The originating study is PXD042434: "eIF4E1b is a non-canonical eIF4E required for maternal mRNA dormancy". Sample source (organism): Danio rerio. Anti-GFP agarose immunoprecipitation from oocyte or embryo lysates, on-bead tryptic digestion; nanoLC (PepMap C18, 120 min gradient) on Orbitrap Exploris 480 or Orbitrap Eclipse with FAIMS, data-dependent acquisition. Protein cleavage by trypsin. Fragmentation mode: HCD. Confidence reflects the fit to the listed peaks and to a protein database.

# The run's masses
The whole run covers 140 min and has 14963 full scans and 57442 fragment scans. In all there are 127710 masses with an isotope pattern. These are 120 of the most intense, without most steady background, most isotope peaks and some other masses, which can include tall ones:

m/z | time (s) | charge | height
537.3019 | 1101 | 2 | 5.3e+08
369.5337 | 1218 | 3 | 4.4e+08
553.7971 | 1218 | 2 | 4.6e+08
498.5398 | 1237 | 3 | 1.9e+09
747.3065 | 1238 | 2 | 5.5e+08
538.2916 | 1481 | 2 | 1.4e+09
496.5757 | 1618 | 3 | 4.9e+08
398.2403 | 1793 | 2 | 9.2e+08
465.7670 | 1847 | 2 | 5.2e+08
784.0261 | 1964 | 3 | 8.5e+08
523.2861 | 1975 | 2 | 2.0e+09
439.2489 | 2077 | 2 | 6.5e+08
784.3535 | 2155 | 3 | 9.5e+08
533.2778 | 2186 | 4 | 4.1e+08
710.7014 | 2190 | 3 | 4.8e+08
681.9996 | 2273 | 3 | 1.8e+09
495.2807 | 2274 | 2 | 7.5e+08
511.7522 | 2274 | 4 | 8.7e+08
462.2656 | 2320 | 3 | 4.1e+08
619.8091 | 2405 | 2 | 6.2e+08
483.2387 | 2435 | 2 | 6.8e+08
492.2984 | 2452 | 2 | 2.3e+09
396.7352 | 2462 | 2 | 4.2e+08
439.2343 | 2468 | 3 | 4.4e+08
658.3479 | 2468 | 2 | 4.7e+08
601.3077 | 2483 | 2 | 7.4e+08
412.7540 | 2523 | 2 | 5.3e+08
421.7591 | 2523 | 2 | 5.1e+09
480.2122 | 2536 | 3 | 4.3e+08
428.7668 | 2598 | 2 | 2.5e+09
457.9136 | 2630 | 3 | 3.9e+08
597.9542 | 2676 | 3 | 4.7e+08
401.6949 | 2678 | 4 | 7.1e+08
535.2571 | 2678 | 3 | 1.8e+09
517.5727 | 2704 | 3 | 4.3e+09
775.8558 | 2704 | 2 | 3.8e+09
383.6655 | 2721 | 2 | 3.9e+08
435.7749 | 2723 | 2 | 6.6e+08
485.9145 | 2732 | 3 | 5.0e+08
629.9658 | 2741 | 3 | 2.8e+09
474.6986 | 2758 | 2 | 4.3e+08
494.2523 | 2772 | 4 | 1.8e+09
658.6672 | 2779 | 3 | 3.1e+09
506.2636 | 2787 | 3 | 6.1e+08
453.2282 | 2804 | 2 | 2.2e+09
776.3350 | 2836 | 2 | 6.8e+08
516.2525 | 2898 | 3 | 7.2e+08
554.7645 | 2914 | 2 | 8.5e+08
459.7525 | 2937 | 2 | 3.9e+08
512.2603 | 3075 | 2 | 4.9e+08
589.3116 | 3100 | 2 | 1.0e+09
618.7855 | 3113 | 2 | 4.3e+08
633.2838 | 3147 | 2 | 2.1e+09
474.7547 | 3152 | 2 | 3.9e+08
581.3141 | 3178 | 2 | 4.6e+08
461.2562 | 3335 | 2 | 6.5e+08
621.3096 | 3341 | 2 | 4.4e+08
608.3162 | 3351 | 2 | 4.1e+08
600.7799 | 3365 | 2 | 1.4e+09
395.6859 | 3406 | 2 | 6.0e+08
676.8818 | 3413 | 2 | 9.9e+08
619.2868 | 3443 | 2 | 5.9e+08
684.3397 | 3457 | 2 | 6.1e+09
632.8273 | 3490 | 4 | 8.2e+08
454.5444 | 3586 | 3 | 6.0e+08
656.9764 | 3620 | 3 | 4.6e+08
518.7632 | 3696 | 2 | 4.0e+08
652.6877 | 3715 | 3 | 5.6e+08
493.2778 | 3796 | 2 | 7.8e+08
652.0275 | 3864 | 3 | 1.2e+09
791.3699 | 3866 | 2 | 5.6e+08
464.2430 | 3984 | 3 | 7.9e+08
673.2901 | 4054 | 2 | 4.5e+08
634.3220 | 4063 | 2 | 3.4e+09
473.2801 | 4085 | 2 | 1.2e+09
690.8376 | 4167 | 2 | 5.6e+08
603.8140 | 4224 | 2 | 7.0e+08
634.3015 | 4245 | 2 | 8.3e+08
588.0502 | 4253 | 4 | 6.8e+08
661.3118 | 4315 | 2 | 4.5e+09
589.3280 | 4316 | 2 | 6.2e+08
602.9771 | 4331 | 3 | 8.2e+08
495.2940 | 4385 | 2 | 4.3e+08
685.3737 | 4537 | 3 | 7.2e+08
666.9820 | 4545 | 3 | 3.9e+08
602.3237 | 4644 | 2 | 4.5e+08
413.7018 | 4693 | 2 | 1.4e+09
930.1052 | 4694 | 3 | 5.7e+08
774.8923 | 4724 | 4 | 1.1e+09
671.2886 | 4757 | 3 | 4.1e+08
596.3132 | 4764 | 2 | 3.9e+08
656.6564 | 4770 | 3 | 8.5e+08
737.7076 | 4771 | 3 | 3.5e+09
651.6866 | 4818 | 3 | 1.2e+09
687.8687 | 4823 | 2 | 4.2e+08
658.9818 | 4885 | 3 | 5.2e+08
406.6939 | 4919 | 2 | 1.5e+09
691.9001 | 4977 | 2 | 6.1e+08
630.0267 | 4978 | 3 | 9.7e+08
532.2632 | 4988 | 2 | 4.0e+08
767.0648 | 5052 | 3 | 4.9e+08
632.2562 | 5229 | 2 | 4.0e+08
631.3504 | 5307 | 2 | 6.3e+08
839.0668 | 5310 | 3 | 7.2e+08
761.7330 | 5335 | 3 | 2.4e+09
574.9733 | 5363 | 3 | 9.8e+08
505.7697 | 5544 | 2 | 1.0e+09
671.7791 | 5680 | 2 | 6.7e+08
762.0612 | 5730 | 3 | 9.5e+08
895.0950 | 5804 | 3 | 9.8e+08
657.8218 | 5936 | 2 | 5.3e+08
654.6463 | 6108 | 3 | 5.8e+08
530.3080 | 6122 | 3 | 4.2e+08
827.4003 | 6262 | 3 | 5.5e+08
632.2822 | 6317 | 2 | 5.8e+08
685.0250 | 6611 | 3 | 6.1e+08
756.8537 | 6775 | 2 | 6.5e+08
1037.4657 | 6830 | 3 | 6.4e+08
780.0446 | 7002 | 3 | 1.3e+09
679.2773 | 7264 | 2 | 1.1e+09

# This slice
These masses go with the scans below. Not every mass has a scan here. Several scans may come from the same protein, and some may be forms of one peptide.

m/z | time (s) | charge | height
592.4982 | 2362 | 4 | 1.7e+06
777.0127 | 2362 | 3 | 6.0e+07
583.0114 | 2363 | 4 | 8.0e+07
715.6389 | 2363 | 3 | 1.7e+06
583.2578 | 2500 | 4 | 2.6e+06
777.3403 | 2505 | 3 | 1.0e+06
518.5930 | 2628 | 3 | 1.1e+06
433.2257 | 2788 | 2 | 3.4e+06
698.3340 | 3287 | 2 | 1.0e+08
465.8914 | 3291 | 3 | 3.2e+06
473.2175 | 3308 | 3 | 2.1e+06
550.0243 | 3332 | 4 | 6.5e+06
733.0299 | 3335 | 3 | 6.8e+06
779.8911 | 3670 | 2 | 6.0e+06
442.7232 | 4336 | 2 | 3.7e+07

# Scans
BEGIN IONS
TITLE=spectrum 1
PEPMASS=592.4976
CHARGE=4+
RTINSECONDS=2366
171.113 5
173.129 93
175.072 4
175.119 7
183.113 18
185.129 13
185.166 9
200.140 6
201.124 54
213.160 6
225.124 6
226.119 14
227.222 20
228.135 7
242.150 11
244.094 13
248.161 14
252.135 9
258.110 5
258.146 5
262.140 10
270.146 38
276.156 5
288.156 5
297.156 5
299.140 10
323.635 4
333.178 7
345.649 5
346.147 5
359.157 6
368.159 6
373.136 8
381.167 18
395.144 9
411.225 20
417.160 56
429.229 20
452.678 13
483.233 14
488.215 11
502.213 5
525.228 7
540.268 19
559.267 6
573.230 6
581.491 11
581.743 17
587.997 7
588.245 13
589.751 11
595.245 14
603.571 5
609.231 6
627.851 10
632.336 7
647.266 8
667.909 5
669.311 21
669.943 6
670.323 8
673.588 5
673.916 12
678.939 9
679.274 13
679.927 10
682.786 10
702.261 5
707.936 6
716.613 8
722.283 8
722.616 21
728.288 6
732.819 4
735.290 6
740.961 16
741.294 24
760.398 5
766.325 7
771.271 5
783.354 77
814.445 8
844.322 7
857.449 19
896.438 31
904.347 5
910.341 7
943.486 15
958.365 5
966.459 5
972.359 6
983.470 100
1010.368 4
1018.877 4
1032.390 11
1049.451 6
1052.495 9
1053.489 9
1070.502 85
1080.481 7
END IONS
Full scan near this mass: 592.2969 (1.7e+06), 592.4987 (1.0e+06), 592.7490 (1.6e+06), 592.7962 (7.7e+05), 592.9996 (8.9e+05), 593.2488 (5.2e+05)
Annotated peaks: 262.140 y2 | 333.178 y3 | 1049.451 y9 | 525.228 y9++ | 589.751 y10++ | 647.266 y11++ | 682.786 y12++ | 844.322 y15++ | 728.288 y19+++ | 185.129 b2 | 417.160 b7++ | 904.347 b8 | 452.678 b8++ | 502.213 b9++ | 595.245 b11++ | 603.571 b16+++ | 678.939 b18+++ | 740.961 b20+++ | 679.274 b13-H2O++ | 587.997 precursor-H2O++++ | 588.245 precursor-NH3++++ | 741.294 b20+++ isotope
Interpretation: AIQETHDAVADEGQC(mmts)RPEADK + a calcium ion in place of two protons (+37.947 Da) (site open), probability 40%; something unlisted, probability 60%
Protein: Ubiquitin carboxyl-terminal hydrolase (uchl1, Q7ZTI4), if the peptide is right

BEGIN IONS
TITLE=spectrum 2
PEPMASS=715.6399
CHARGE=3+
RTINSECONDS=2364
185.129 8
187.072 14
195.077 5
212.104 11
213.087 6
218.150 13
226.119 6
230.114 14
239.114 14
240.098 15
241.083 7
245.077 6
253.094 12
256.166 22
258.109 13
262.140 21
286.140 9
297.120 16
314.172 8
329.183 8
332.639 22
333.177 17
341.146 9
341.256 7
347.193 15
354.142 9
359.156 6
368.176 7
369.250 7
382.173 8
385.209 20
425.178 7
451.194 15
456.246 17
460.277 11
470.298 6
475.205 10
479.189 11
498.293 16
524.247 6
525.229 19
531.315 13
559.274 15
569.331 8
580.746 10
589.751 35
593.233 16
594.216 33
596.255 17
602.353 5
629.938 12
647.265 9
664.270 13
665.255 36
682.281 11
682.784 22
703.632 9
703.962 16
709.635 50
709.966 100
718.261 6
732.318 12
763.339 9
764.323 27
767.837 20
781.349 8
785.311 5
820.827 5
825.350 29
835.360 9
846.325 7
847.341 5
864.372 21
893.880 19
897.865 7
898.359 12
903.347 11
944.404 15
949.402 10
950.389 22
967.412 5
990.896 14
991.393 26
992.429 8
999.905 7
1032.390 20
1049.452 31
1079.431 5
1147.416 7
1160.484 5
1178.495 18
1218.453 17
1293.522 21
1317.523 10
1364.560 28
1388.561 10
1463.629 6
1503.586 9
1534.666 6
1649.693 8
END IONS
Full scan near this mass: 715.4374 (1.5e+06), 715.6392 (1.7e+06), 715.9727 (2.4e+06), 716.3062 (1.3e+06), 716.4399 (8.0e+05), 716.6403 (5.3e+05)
Annotated peaks: 262.140 y2 | 333.177 y3 | 559.274 y5 | 864.372 y7 | 992.429 y8 | 1049.452 y9 | 525.229 y9++ | 1178.495 y10 | 589.751 y10++ | 1293.522 y11 | 647.265 y11++ | 1364.560 y12 | 682.784 y12++ | 1463.629 y13 | 732.318 y13++ | 1534.666 y14 | 767.837 y14++ | 1649.693 y15 | 825.350 y15++ | 893.880 y16++ | 596.255 y16+++ | 944.404 y17++ | 629.938 y17+++ | 258.109 b2 | 359.156 b3 | 682.281 b6 | 781.349 b7 | 967.412 b9 | 999.905 b18++ | 847.341 y7-NH3 | 1160.484 y10-H2O | 580.746 y10-H2O++ | 240.098 b2-H2O | 241.083 b2-NH3 | 341.146 b3-H2O | 479.189 b4-NH3 | 593.233 b5-H2O | 594.216 b5-NH3 | 297.120 b5-H2O++ | 664.270 b6-H2O | 665.255 b6-NH3 | 332.639 b6-H2O++ | 763.339 b7-H2O | 764.323 b7-NH3 | 382.173 b7-H2O++ | 835.360 b8-NH3 | 949.402 b9-H2O | 950.389 b9-NH3 | 475.205 b9-H2O++ | 1079.431 b10-NH3 | 785.311 b14-NH3++ | 897.865 b16-H2O++ | 898.359 b16-NH3++ | 990.896 b18-H2O++ | 991.393 b18-NH3++ | 230.114 a2 | 709.635 precursor-H2O+++ | 709.966 precursor-NH3+++ | 187.072 internal DA | 239.114 internal TH | 245.077 internal DE | 253.094 internal HD | 286.140 internal DAV | 354.142 internal THD | 425.178 internal THDA
Interpretation: QETHDAVADEGQC[+45.9877]RPEADK, probability 90%
Protein: Ubiquitin carboxyl-terminal hydrolase (uchl1, Q7ZTI4)

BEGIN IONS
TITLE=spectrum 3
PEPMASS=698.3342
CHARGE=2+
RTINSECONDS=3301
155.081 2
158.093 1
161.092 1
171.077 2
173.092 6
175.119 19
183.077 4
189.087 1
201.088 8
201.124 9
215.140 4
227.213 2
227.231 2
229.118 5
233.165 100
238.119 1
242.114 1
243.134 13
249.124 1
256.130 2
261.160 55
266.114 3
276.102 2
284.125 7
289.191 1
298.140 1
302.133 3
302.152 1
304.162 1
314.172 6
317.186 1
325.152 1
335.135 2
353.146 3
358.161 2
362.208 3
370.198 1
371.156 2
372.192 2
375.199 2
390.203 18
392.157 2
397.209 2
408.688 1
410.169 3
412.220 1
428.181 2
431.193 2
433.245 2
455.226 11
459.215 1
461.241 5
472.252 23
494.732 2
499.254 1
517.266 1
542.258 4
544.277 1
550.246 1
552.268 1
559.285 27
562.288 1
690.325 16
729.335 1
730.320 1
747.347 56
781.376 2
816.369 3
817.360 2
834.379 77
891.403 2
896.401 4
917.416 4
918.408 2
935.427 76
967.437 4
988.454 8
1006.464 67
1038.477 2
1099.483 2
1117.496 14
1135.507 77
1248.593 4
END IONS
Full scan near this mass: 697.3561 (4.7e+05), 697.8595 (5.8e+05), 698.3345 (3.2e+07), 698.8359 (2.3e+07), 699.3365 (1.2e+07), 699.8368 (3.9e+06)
Annotated peaks: 175.119 y1 | 304.162 y2 | 375.199 y3 | 472.252 y4 | 559.285 y5 | 690.325 y6 | 747.347 y7 | 834.379 y8 | 935.427 y9 | 1006.464 y10 | 1135.507 y11 | 1248.593 y12 | 261.160 b2 | 390.203 b3 | 461.241 b4 | 562.288 b5 | 158.093 y1-NH3 | 455.226 y4-NH3 | 542.258 y5-NH3 | 729.335 y7-H2O | 730.320 y7-NH3 | 816.369 y8-H2O | 817.360 y8-NH3 | 408.688 y8-H2O++ | 917.416 y9-H2O | 918.408 y9-NH3 | 459.215 y9-H2O++ | 988.454 y10-H2O | 494.732 y10-H2O++ | 1117.496 y11-H2O | 372.192 b3-H2O | 544.277 b5-H2O | 233.165 a2 | 362.208 a3 | 433.245 a4 | 155.081 internal AT-H2O | 161.092 internal TS-CO | 171.077 internal TS-H2O | 173.092 internal AT | 183.077 internal EA-H2O | 189.087 internal TS | 201.088 internal EA | 215.140 internal LE-CO | 238.119 internal SPA-H2O | 243.134 internal LE | 256.130 internal SPA | 276.102 internal SGM | 284.125 internal EAT-H2O | 298.140 internal PAE | 302.133 internal EAT | 314.172 internal LEA
Interpretation: FLEATSGMSPAER, probability 99%
Protein: Ubiquitin carboxyl-terminal hydrolase (uchl1, Q7ZTI4)

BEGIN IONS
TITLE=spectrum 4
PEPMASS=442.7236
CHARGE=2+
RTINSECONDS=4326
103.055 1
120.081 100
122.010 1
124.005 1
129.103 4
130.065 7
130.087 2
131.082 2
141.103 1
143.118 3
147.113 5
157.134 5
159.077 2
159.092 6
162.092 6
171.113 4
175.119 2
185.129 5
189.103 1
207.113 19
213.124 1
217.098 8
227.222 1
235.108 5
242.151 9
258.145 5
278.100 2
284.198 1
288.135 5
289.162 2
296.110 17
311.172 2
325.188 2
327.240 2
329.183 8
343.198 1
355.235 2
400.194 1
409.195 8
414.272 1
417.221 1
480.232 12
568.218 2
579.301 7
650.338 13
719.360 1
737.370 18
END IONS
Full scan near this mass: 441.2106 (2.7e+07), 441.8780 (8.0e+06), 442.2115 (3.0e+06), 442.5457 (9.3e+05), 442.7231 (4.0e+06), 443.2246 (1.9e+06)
Annotated peaks: 147.113 y1 | 296.110 y2 | 409.195 y3 | 480.232 y4 | 579.301 y5 | 650.338 y6 | 737.370 y7 | 235.108 b2 | 129.103 y1-H2O | 130.087 y1-NH3 | 278.100 y2-H2O | 719.360 y7-H2O | 217.098 b2-H2O | 288.135 b3-H2O | 207.113 a2 | 131.082 internal SA-CO | 143.118 internal AV-CO | 157.134 internal AL-CO | 159.077 internal SA | 171.113 internal AV | 185.129 internal AL | 242.151 internal AVA | 258.145 internal SAV | 284.198 internal VAL | 329.183 internal SAVA | 355.235 internal AVAL | 120.081 imm(F)
Interpretation: FSAVALC[+45.9877]K, probability 90%
Protein: Ubiquitin carboxyl-terminal hydrolase (uchl1, Q7ZTI4)

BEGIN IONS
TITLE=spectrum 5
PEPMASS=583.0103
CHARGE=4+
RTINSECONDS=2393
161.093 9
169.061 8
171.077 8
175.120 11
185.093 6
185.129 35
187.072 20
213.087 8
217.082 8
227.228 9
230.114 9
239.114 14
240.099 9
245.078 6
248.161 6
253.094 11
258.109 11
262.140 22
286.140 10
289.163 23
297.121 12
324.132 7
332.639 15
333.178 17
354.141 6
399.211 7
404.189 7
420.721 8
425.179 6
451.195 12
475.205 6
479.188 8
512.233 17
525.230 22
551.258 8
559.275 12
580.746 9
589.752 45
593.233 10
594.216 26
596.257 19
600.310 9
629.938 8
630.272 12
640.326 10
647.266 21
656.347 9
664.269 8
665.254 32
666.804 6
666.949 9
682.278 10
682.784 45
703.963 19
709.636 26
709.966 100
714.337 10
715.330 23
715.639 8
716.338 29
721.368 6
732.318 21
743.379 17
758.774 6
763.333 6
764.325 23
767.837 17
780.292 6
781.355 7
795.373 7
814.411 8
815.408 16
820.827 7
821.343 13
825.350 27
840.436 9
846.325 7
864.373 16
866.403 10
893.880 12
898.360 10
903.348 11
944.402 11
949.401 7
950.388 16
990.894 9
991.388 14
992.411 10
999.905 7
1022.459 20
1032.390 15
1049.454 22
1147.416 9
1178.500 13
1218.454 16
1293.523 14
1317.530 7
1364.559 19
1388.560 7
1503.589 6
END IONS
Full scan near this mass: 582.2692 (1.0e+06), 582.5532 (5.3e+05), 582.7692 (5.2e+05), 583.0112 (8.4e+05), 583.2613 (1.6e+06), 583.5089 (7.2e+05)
Relative to scan 2, the neutral mass is about 184.11 Da heavier. The two peak together, so the shorter may have broken off the longer in the ion source. Recurring here: scan 2's y12++, y13++, y14++, y15++, y16++, y16+++, y17++ and y17+++. Shifted by that mass: scan 2's b6 to 866.403 (b8 here).
Annotated peaks: 262.140 y2 | 333.178 y3 | 559.275 y5 | 864.373 y7 | 1049.454 y9 | 525.230 y9++ | 1178.500 y10 | 589.752 y10++ | 1293.523 y11 | 647.266 y11++ | 1364.559 y12 | 682.784 y12++ | 732.318 y13++ | 767.837 y14++ | 825.350 y15++ | 893.880 y16++ | 596.257 y16+++ | 944.402 y17++ | 629.938 y17+++ | 715.639 y19+++ | 185.129 b2 | 795.373 b7 | 866.403 b8 | 580.746 y10-H2O++ | 286.140 internal DAV | 324.132 internal HDA | 354.141 internal THD | 425.179 internal THDA | 630.272 y17+++ isotope
Interpretation: AIQETHDAVADEGQC[+45.9877]RPEADK, probability 90%
Protein: Ubiquitin carboxyl-terminal hydrolase (uchl1, Q7ZTI4)

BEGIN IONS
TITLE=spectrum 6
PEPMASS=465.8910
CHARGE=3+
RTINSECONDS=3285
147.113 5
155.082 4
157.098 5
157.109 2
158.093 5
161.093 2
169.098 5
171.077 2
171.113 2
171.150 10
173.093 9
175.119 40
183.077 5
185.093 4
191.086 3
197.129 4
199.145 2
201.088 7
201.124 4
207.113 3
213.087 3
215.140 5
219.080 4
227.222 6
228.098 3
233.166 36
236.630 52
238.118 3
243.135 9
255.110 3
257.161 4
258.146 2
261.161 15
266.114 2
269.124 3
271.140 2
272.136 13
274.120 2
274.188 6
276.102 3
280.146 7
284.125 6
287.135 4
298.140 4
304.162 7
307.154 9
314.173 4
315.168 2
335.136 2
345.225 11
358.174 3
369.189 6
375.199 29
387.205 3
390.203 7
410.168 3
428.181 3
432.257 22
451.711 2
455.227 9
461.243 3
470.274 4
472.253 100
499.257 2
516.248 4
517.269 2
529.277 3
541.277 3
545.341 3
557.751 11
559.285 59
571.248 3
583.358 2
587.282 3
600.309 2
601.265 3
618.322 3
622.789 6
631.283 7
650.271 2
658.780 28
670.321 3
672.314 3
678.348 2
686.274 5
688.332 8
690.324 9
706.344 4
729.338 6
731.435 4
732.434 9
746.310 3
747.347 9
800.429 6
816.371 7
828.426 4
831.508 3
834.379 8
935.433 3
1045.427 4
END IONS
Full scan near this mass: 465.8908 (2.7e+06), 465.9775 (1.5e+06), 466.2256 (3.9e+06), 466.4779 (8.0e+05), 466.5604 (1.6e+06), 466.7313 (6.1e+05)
Same neutral mass as scan 3, at another charge and at about the same time. Recurring here: that scan's y2, y3, y4, y5, y6, y7, y8 and y9.
Annotated peaks: 175.119 y1 | 304.162 y2 | 375.199 y3 | 472.253 y4 | 236.630 y4++ | 559.285 y5 | 280.146 y5++ | 690.324 y6 | 747.347 y7 | 834.379 y8 | 935.433 y9 | 261.161 b2 | 390.203 b3 | 461.243 b4 | 706.344 b7 | 157.109 y1-H2O | 158.093 y1-NH3 | 287.135 y2-NH3 | 358.174 y3-NH3 | 455.227 y4-NH3 | 541.277 y5-H2O | 271.140 y5-H2O++ | 672.314 y6-H2O | 729.338 y7-H2O | 816.371 y8-H2O | 688.332 b7-H2O | 233.166 a2 | 678.348 a7 | 155.082 internal AT-H2O | 157.098 internal SP-CO | 169.098 internal PA | 173.093 internal AT | 183.077 internal EA-H2O | 185.093 internal SP | 191.086 internal MS-CO | 201.088 internal EA | 215.140 internal LE-CO | 219.080 internal MS | 243.135 internal LE | 276.102 internal SGM | 298.140 internal PAE | 314.173 internal LEA
Interpretation: FLEATSGMSPAER, probability 99%
Protein: Ubiquitin carboxyl-terminal hydrolase (uchl1, Q7ZTI4)

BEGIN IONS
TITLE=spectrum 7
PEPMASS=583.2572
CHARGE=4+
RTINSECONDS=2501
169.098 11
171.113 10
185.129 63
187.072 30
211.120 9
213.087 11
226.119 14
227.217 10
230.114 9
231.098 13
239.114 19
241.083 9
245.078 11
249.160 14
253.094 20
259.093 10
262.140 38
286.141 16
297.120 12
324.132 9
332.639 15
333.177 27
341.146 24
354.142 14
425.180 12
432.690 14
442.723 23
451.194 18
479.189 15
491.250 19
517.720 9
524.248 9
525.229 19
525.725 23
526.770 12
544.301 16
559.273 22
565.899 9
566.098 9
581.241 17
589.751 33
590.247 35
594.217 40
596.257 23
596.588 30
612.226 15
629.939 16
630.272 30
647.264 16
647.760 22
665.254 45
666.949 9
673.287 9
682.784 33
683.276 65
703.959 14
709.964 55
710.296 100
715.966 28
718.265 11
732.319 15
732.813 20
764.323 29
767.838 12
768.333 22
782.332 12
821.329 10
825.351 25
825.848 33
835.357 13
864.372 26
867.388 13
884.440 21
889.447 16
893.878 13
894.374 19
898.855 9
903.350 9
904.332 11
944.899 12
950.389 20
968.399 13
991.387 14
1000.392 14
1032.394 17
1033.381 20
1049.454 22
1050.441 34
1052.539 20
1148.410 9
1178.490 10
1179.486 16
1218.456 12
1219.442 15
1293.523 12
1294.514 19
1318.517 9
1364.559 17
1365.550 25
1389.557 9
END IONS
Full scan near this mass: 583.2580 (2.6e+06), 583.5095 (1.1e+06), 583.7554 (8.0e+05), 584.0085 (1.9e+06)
Against scan 5, the neutral mass is about 0.99 Da heavier. Recurring here: that scan's b2, y2, y3, y5 and y7. Moved by the same mass, divided by the ion's charge: scan 5's y9 to 1050.441, y9++ to 525.725, y10 to 1179.486, y10++ to 590.247, y11 to 1294.514.
Annotated peaks: 262.140 y2 | 333.177 y3 | 559.273 y5 | 864.372 y7 | 432.690 y7++ | 1050.441 y9 | 525.725 y9++ | 1179.486 y10 | 590.247 y10++ | 1294.514 y11 | 647.760 y11++ | 1365.550 y12 | 683.276 y12++ | 732.813 y13++ | 768.333 y14++ | 825.848 y15++ | 894.374 y16++ | 596.588 y16+++ | 944.899 y17++ | 630.272 y17+++ | 673.287 y18+++ | 715.966 y19+++ | 185.129 b2 | 581.241 y10-H2O++ | 286.141 internal DAV | 324.132 internal HDA | 354.142 internal THD | 425.180 internal THDA
Interpretation: AIQETHDAVADEGQ[+0.9840]C[+45.9877]RPEADK, probability 85%; something unlisted, probability 15%
Protein: Ubiquitin carboxyl-terminal hydrolase (uchl1, Q7ZTI4)

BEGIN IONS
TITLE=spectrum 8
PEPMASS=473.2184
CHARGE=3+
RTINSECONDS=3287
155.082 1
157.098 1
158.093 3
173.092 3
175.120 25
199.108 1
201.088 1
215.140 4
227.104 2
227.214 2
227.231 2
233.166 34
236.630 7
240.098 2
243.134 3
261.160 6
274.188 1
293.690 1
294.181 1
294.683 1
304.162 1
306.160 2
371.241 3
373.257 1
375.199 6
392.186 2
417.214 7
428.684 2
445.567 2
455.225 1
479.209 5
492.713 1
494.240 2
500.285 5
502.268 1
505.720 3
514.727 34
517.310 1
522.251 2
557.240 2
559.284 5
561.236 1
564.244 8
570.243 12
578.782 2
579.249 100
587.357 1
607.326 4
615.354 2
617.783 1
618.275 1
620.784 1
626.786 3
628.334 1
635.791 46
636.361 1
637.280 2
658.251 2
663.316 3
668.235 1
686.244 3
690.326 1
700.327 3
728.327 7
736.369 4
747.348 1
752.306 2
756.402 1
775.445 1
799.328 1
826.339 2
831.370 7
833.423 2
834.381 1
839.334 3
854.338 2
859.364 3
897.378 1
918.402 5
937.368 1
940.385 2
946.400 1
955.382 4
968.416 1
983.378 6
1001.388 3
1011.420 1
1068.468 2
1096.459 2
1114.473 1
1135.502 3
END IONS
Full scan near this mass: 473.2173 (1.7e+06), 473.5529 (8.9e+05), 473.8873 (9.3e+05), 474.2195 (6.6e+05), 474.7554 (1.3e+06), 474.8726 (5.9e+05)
Annotated peaks: no assignments
Interpretation: unassigned

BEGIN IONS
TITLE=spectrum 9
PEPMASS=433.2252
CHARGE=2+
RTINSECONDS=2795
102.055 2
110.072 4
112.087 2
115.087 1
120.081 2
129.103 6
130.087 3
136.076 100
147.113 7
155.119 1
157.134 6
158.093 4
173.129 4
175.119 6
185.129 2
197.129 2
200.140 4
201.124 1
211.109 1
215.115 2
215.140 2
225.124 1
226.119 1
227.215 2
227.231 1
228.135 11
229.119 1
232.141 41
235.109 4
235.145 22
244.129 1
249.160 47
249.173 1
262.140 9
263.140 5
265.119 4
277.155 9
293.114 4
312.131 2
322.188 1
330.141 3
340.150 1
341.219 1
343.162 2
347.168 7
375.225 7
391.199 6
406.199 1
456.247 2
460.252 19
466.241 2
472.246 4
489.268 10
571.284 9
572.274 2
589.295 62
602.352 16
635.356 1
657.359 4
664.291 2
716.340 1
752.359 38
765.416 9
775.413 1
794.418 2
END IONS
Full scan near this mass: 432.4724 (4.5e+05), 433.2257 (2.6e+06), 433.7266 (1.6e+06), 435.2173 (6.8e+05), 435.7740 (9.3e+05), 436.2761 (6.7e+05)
Annotated peaks: 175.119 y1 | 232.141 y2 | 347.168 y3 | 460.252 y4 | 589.295 y5 | 752.359 y6 | 277.155 b2 | 406.199 b3 | 158.093 y1-NH3 | 215.115 y2-NH3 | 330.141 y3-NH3 | 571.284 y5-H2O | 572.274 y5-NH3 | 249.160 a2 | 201.124 internal LD-CO | 229.119 internal LD | 265.119 internal YE-CO | 293.114 internal YE | 102.055 imm(E) | 112.087 imm(R-NH3) | 136.076 imm(Y)
Interpretation: LYELDGR, probability 99%
Protein: Ubiquitin carboxyl-terminal hydrolase (uchl1, Q7ZTI4)

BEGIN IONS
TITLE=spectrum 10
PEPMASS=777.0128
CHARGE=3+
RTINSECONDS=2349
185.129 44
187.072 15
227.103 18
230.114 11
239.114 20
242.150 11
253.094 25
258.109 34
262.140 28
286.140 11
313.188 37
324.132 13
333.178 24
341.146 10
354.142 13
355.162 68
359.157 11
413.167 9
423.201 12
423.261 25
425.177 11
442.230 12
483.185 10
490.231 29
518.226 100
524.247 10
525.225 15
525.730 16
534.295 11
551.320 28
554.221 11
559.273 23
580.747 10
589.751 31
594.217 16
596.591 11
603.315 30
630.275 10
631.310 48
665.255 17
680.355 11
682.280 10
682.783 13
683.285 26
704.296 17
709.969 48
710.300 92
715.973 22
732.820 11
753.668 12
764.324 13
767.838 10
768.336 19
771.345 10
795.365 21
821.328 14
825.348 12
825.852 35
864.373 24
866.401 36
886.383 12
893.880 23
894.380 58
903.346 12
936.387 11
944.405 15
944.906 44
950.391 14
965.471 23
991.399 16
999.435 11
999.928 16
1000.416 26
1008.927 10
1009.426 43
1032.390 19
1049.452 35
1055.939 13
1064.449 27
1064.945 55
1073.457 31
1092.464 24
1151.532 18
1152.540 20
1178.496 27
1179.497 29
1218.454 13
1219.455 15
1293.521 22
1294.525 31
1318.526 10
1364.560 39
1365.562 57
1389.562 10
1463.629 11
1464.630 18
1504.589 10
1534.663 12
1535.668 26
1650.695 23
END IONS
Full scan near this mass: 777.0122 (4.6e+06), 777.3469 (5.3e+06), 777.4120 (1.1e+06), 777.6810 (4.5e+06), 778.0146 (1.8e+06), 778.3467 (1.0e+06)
Same neutral mass as scan 5, in a different charge state. Recurring here: that scan's y10++, y11, y12, y12++, y14++, y15++, y16++ and y17++.
Annotated peaks: 262.140 y2 | 333.178 y3 | 559.273 y5 | 864.373 y7 | 1049.452 y9 | 525.225 y9++ | 1178.496 y10 | 589.751 y10++ | 1293.521 y11 | 1364.560 y12 | 682.783 y12++ | 1463.629 y13 | 1534.663 y14 | 767.838 y14++ | 825.348 y15++ | 893.880 y16++ | 944.405 y17++ | 1008.927 y18++ | 185.129 b2 | 313.188 b3 | 442.230 b4 | 795.365 b7 | 866.401 b8 | 965.471 b9 | 1151.532 b11 | 580.747 y10-H2O++ | 999.928 y18-H2O++ | 1000.416 y18-NH3++ | 1064.449 y19-NH3++ | 242.150 internal AVA | 286.140 internal DAV | 324.132 internal HDA | 341.146 internal QET-H2O | 354.142 internal THD | 359.157 internal QET | 413.167 internal PEAD | 423.201 internal HDAV | 425.177 internal THDA | 483.185 internal ETHD | 525.730 y9++ isotope | 1064.945 y19-NH3++ isotope | 1152.540 b11 isotope | 1179.497 y10 isotope | 1294.525 y11 isotope | 1365.562 y12 isotope | 1464.630 y13 isotope
Interpretation: AIQETHDAVADEGQC[+45.9877]RPEADK, probability 90%
Protein: Ubiquitin carboxyl-terminal hydrolase (uchl1, Q7ZTI4)

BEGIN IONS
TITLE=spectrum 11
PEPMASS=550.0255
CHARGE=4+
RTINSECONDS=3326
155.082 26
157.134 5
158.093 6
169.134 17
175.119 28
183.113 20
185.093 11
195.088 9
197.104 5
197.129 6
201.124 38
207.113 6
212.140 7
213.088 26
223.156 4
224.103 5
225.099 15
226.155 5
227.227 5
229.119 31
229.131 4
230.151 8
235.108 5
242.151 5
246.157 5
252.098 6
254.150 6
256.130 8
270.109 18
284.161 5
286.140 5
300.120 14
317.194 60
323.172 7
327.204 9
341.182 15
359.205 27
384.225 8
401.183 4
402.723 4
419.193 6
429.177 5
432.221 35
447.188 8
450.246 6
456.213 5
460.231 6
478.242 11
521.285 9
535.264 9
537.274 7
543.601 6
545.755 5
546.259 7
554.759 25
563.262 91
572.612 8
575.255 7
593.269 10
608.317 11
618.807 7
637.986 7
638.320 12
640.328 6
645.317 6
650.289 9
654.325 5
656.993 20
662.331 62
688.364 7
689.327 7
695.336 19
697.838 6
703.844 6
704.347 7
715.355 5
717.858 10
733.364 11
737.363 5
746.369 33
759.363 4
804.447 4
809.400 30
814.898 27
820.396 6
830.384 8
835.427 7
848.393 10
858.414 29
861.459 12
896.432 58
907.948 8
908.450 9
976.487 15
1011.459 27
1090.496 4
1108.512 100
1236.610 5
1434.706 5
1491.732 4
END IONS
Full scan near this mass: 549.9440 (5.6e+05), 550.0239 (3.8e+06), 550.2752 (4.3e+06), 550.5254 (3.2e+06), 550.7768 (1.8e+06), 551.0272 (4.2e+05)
Annotated peaks: 175.119 y1 | 246.157 y2 | 317.194 y3 | 432.221 y4 | 563.262 y5 | 662.331 y6 | 809.400 y7 | 896.432 y8 | 1011.459 y9 | 1108.512 y10 | 554.759 y10++ | 1236.610 y11 | 618.807 y11++ | 1434.706 y13 | 717.858 y13++ | 1491.732 y14 | 746.369 y14++ | 814.898 y15++ | 543.601 y15+++ | 858.414 y16++ | 572.612 y16+++ | 907.948 y17++ | 637.986 y18+++ | 656.993 y19+++ | 695.336 y20+++ | 229.119 b2 | 286.140 b3 | 158.093 y1-NH3 | 229.131 y2-NH3 | 1090.496 y10-H2O | 545.755 y10-H2O++ | 737.363 y14-H2O++ | 201.124 a2 | 155.082 internal GP | 169.134 internal PV-CO | 185.093 internal PD-CO | 195.088 internal HG | 197.104 internal SH-CO | 197.129 internal PV | 207.113 internal SF-CO | 212.140 internal TK-H2O | 213.088 internal PD | 225.099 internal SH | 226.155 internal KP | 230.151 internal TK | 235.108 internal SF | 254.150 internal GPV | 256.130 internal GPT | 270.109 internal DGP | 284.161 internal PVS | 300.120 internal PDS | 327.204 internal PTK | 341.182 internal KPD | 384.225 internal GPTK | 447.188 internal PDSF | 478.242 internal PVSHG | 546.259 internal PDSFV | 638.320 y18+++ isotope | 908.450 y17++ isotope
Interpretation: IDGPVSHGPTKPDSFVMDAAR, probability 99%
Protein: Ubiquitin carboxyl-terminal hydrolase (uchl1, Q7ZTI4)

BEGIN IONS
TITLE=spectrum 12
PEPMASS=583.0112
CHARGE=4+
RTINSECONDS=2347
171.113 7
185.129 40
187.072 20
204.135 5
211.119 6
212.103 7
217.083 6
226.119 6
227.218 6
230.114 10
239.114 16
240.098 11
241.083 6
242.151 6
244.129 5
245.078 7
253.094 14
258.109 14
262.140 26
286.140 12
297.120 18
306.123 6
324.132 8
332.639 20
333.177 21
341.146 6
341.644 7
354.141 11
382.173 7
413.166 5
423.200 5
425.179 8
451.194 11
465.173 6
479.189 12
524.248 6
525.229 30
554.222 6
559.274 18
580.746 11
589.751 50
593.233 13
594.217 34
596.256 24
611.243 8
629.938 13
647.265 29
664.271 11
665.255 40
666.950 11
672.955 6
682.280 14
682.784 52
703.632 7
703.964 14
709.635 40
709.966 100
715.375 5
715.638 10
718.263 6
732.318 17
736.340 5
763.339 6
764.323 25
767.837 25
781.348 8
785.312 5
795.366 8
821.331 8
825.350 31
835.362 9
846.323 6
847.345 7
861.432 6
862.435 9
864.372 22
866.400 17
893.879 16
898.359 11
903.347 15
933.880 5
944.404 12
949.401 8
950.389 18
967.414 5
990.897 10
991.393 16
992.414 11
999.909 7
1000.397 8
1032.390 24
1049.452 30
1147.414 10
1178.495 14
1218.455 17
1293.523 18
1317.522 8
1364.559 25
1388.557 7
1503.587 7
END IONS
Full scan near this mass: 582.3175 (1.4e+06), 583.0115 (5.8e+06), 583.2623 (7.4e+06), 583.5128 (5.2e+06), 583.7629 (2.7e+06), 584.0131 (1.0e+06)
Same neutral mass as scan 10, in a different charge state and at about the same time. The peaks in common include that scan's y10++, y11, y12, y12++, y14++, y15++, y16++ and y17++.
Annotated peaks: 262.140 y2 | 333.177 y3 | 559.274 y5 | 715.375 y6 | 864.372 y7 | 1049.452 y9 | 525.229 y9++ | 1178.495 y10 | 589.751 y10++ | 1293.523 y11 | 647.265 y11++ | 1364.559 y12 | 682.784 y12++ | 732.318 y13++ | 767.837 y14++ | 825.350 y15++ | 893.879 y16++ | 596.256 y16+++ | 944.404 y17++ | 629.938 y17+++ | 672.955 y18+++ | 715.638 y19+++ | 185.129 b2 | 795.366 b7 | 866.400 b8 | 244.129 y2-H2O | 847.345 y7-NH3 | 580.746 y10-H2O++ | 171.113 internal AV | 187.072 internal DA | 211.119 internal TH-CO | 217.083 internal DE-CO | 230.114 internal QE-CO | 239.114 internal TH | 240.098 internal QE-H2O | 242.151 internal IQ | 245.078 internal DE | 253.094 internal HD | 258.109 internal QE | 286.140 internal DAV | 324.132 internal HDA | 354.141 internal THD | 413.166 internal PEAD | 423.200 internal HDAV | 425.179 internal THDA
Interpretation: AIQETHDAVADEGQC[+45.9877]RPEADK, probability 90%
Protein: Ubiquitin carboxyl-terminal hydrolase (uchl1, Q7ZTI4)

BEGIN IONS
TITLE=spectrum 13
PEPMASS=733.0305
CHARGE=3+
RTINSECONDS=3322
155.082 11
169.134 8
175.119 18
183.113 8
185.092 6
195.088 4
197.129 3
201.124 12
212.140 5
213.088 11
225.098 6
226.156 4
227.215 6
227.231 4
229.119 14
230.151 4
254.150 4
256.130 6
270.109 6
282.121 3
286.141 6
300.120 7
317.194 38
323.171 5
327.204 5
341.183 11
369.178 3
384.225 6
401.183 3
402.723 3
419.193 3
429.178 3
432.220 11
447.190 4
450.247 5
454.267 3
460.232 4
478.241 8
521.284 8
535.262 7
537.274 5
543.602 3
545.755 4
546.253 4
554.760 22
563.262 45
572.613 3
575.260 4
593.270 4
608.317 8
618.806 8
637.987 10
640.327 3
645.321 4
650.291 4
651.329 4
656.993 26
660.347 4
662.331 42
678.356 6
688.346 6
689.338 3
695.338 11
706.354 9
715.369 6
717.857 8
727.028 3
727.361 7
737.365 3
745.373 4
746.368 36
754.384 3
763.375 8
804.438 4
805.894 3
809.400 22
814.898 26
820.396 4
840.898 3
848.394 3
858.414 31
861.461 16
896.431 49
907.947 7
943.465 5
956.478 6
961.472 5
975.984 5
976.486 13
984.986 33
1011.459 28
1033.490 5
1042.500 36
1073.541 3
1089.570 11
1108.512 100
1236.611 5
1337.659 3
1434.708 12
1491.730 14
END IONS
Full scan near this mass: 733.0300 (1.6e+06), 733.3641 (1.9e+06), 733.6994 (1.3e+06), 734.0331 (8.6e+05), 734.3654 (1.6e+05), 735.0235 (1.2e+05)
Same neutral mass as scan 11, in a different charge state and at about the same time. Recurring here: scan 11's y14, y14++, y15++, y16++, y17++, y18+++, y19+++ and y20+++.
Annotated peaks: 175.119 y1 | 317.194 y3 | 432.220 y4 | 563.262 y5 | 662.331 y6 | 809.400 y7 | 896.431 y8 | 1011.459 y9 | 1108.512 y10 | 554.760 y10++ | 1236.611 y11 | 618.806 y11++ | 1337.659 y12 | 1434.708 y13 | 717.857 y13++ | 1491.730 y14 | 746.368 y14++ | 814.898 y15++ | 858.414 y16++ | 907.947 y17++ | 956.478 y18++ | 637.987 y18+++ | 984.986 y19++ | 656.993 y19+++ | 1042.500 y20++ | 695.338 y20+++ | 229.119 b2 | 286.141 b3 | 706.354 b7 | 763.375 b8 | 961.472 b10 | 1089.570 b11 | 651.329 b13++ | 545.755 y10-H2O++ | 737.365 y14-H2O++ | 805.894 y15-H2O++ | 975.984 y19-H2O++ | 1033.490 y20-H2O++ | 688.346 b7-H2O | 943.465 b10-H2O | 201.124 a2 | 678.356 a7 | 727.028 precursor-H2O+++ | 727.361 precursor-NH3+++ | 155.082 internal GP | 169.134 internal PV-CO | 185.092 internal PD-CO | 195.088 internal HG | 197.129 internal PV | 212.140 internal TK-H2O | 213.088 internal PD | 225.098 internal SH | 226.156 internal KP | 230.151 internal TK | 254.150 internal GPV | 256.130 internal GPT | 270.109 internal DGP | 282.121 internal SHG | 300.120 internal PDS | 327.204 internal PTK | 341.183 internal KPD | 369.178 internal DGPV | 384.225 internal GPTK | 447.190 internal PDSF | 478.241 internal PVSHG | 546.253 internal PDSFV
Interpretation: IDGPVSHGPTKPDSFVMDAAR, probability 99%
Protein: Ubiquitin carboxyl-terminal hydrolase (uchl1, Q7ZTI4)

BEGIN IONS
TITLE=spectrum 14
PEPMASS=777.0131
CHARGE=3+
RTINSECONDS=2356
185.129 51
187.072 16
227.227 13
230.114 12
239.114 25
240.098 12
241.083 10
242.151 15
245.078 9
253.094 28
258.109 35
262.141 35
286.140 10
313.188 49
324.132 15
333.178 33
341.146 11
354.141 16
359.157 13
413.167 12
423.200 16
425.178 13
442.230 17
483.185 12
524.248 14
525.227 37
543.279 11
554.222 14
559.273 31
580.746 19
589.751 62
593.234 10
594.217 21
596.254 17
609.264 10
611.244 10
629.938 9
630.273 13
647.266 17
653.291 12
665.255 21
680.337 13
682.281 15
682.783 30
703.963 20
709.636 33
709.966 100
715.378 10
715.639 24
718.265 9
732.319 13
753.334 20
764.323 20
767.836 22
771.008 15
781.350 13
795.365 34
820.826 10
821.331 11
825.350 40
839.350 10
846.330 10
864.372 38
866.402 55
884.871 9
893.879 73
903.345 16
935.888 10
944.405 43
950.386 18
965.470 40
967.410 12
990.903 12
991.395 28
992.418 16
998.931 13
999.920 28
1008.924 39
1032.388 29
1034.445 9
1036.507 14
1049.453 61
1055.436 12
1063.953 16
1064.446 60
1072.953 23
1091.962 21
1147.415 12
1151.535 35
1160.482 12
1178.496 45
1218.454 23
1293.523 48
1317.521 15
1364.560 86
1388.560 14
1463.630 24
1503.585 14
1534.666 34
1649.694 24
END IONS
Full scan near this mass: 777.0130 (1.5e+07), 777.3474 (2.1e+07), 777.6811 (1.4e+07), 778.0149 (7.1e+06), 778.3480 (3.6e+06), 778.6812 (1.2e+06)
Same precursor as scan 10 and at about the same time. Shared peaks include scan 10's y12++, y13, y14, y14++, y15++, y16++, y17++ and y18++.
Annotated peaks: 262.141 y2 | 333.178 y3 | 559.273 y5 | 715.378 y6 | 864.372 y7 | 1049.453 y9 | 525.227 y9++ | 1178.496 y10 | 589.751 y10++ | 1293.523 y11 | 647.266 y11++ | 1364.560 y12 | 682.783 y12++ | 1463.630 y13 | 732.319 y13++ | 1534.666 y14 | 767.836 y14++ | 1649.694 y15 | 825.350 y15++ | 893.879 y16++ | 944.405 y17++ | 1008.924 y18++ | 1072.953 y19++ | 715.639 y19+++ | 753.334 y20+++ | 185.129 b2 | 313.188 b3 | 442.230 b4 | 543.279 b5 | 680.337 b6 | 795.365 b7 | 866.402 b8 | 965.470 b9 | 1036.507 b10 | 1151.535 b11 | 998.931 b18++ | 1034.445 b19++ | 1091.962 b20++ | 1160.482 y10-H2O | 580.746 y10-H2O++ | 884.871 y16-H2O++ | 935.888 y17-NH3++ | 999.920 y18-H2O++ | 1063.953 y19-H2O++ | 1064.446 y19-NH3++ | 771.008 precursor-H2O+++ | 187.072 internal DA | 230.114 internal QE-CO | 239.114 internal TH | 240.098 internal QE-H2O | 242.151 internal IQ | 245.078 internal DE | 253.094 internal HD | 258.109 internal QE | 286.140 internal DAV | 324.132 internal HDA | 341.146 internal QET-H2O | 354.141 internal THD | 359.157 internal QET | 413.167 internal PEAD | 423.200 internal HDAV | 425.178 internal THDA | 483.185 internal ETHD
Interpretation: AIQETHDAVADEGQC[+45.9877]RPEADK, probability 90%
Protein: Ubiquitin carboxyl-terminal hydrolase (uchl1, Q7ZTI4)

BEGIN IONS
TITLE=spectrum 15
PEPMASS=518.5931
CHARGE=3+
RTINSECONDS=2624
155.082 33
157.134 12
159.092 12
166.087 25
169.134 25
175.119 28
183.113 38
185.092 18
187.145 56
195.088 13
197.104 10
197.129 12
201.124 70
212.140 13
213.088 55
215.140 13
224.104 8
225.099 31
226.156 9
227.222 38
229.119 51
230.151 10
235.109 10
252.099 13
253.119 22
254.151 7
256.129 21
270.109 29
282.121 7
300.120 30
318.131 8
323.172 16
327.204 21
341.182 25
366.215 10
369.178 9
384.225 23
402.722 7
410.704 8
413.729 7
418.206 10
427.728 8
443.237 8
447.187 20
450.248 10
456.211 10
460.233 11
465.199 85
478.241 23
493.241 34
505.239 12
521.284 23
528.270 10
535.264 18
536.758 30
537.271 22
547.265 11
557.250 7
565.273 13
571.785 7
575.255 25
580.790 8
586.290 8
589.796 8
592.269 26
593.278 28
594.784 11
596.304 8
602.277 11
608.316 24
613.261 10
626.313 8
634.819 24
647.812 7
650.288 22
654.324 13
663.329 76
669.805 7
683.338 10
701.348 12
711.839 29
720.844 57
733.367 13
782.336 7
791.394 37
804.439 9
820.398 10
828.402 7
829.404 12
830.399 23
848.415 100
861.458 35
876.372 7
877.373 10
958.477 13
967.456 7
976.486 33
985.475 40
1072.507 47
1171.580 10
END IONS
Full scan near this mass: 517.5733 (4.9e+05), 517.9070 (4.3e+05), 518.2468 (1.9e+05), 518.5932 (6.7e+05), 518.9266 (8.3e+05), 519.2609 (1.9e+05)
Relative to scan 13, this peptide measures about 643.31 Da lighter. Shared peaks include scan 13's b2. Shifted by that mass: that scan's y7 to 166.087 (y1 here), y8 to 253.119 (y2 here), y10 to 465.199 (y4 here), y13 to 791.394 (y7 here), y14 to 848.415 (y8 here).
Annotated peaks: 166.087 y1 | 253.119 y2 | 465.199 y4 | 791.394 y7 | 848.415 y8 | 985.475 y9 | 493.241 y9++ | 1072.507 y10 | 536.758 y10++ | 1171.580 y11 | 586.290 y11++ | 634.819 y12++ | 663.329 y13++ | 720.844 y14++ | 229.119 b2 | 235.109 y2-H2O | 447.187 y4-H2O | 830.399 y8-H2O | 967.456 y9-H2O | 654.324 y13-H2O++ | 711.839 y14-H2O++ | 201.124 a2 | 254.151 internal GPV | 256.129 internal GPT | 270.109 internal DGP | 282.121 internal SHG | 300.120 internal PDS | 327.204 internal PTK | 341.182 internal KPD | 369.178 internal DGPV | 384.225 internal GPTK | 478.241 internal PVSHG | 626.313 internal PTKPDS
Interpretation: IDGPVSHGPTKPDSF, probability 99%
Protein: Ubiquitin carboxyl-terminal hydrolase (uchl1, Q7ZTI4)

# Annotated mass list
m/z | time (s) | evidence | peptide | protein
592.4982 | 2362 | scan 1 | AIQETHDAVADEGQC(mmts)RPEADK with a calcium ion in place of two protons (+37.947 Da) (unlocalised) (only a guess) | uchl1, if the peptide is right
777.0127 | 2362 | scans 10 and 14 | AIQETHDAVADEGQC[+45.9877]RPEADK | uchl1
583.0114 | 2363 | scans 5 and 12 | AIQETHDAVADEGQC[+45.9877]RPEADK | uchl1
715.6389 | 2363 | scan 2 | QETHDAVADEGQC[+45.9877]RPEADK | uchl1
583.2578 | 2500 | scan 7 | AIQETHDAVADEGQ[+0.9840]C[+45.9877]RPEADK | uchl1
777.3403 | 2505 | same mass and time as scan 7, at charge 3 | AIQETHDAVADEGQ[+0.9840]C[+45.9877]RPEADK | uchl1
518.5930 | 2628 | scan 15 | IDGPVSHGPTKPDSF | uchl1
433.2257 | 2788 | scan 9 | LYELDGR | uchl1
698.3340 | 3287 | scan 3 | FLEATSGMSPAER | uchl1
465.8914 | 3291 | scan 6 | FLEATSGMSPAER | uchl1
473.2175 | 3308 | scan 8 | unlabelled | -
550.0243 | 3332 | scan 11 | IDGPVSHGPTKPDSFVMDAAR | uchl1
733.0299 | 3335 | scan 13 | IDGPVSHGPTKPDSFVMDAAR | uchl1
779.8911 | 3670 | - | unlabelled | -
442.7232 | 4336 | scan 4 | FSAVALC[+45.9877]K | uchl1

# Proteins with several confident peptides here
- Scans 2, 3, 4, 5, 6, 7, 9, 10, 11, 12, 13, 14 and 15: 7 peptides of Ubiquitin carboxyl-terminal hydrolase (uchl1, Q7ZTI4). These scans cover residues 112-124, 133-153, 168-195 and 210-217 of its 218 residues. Scan 1 may belong here too.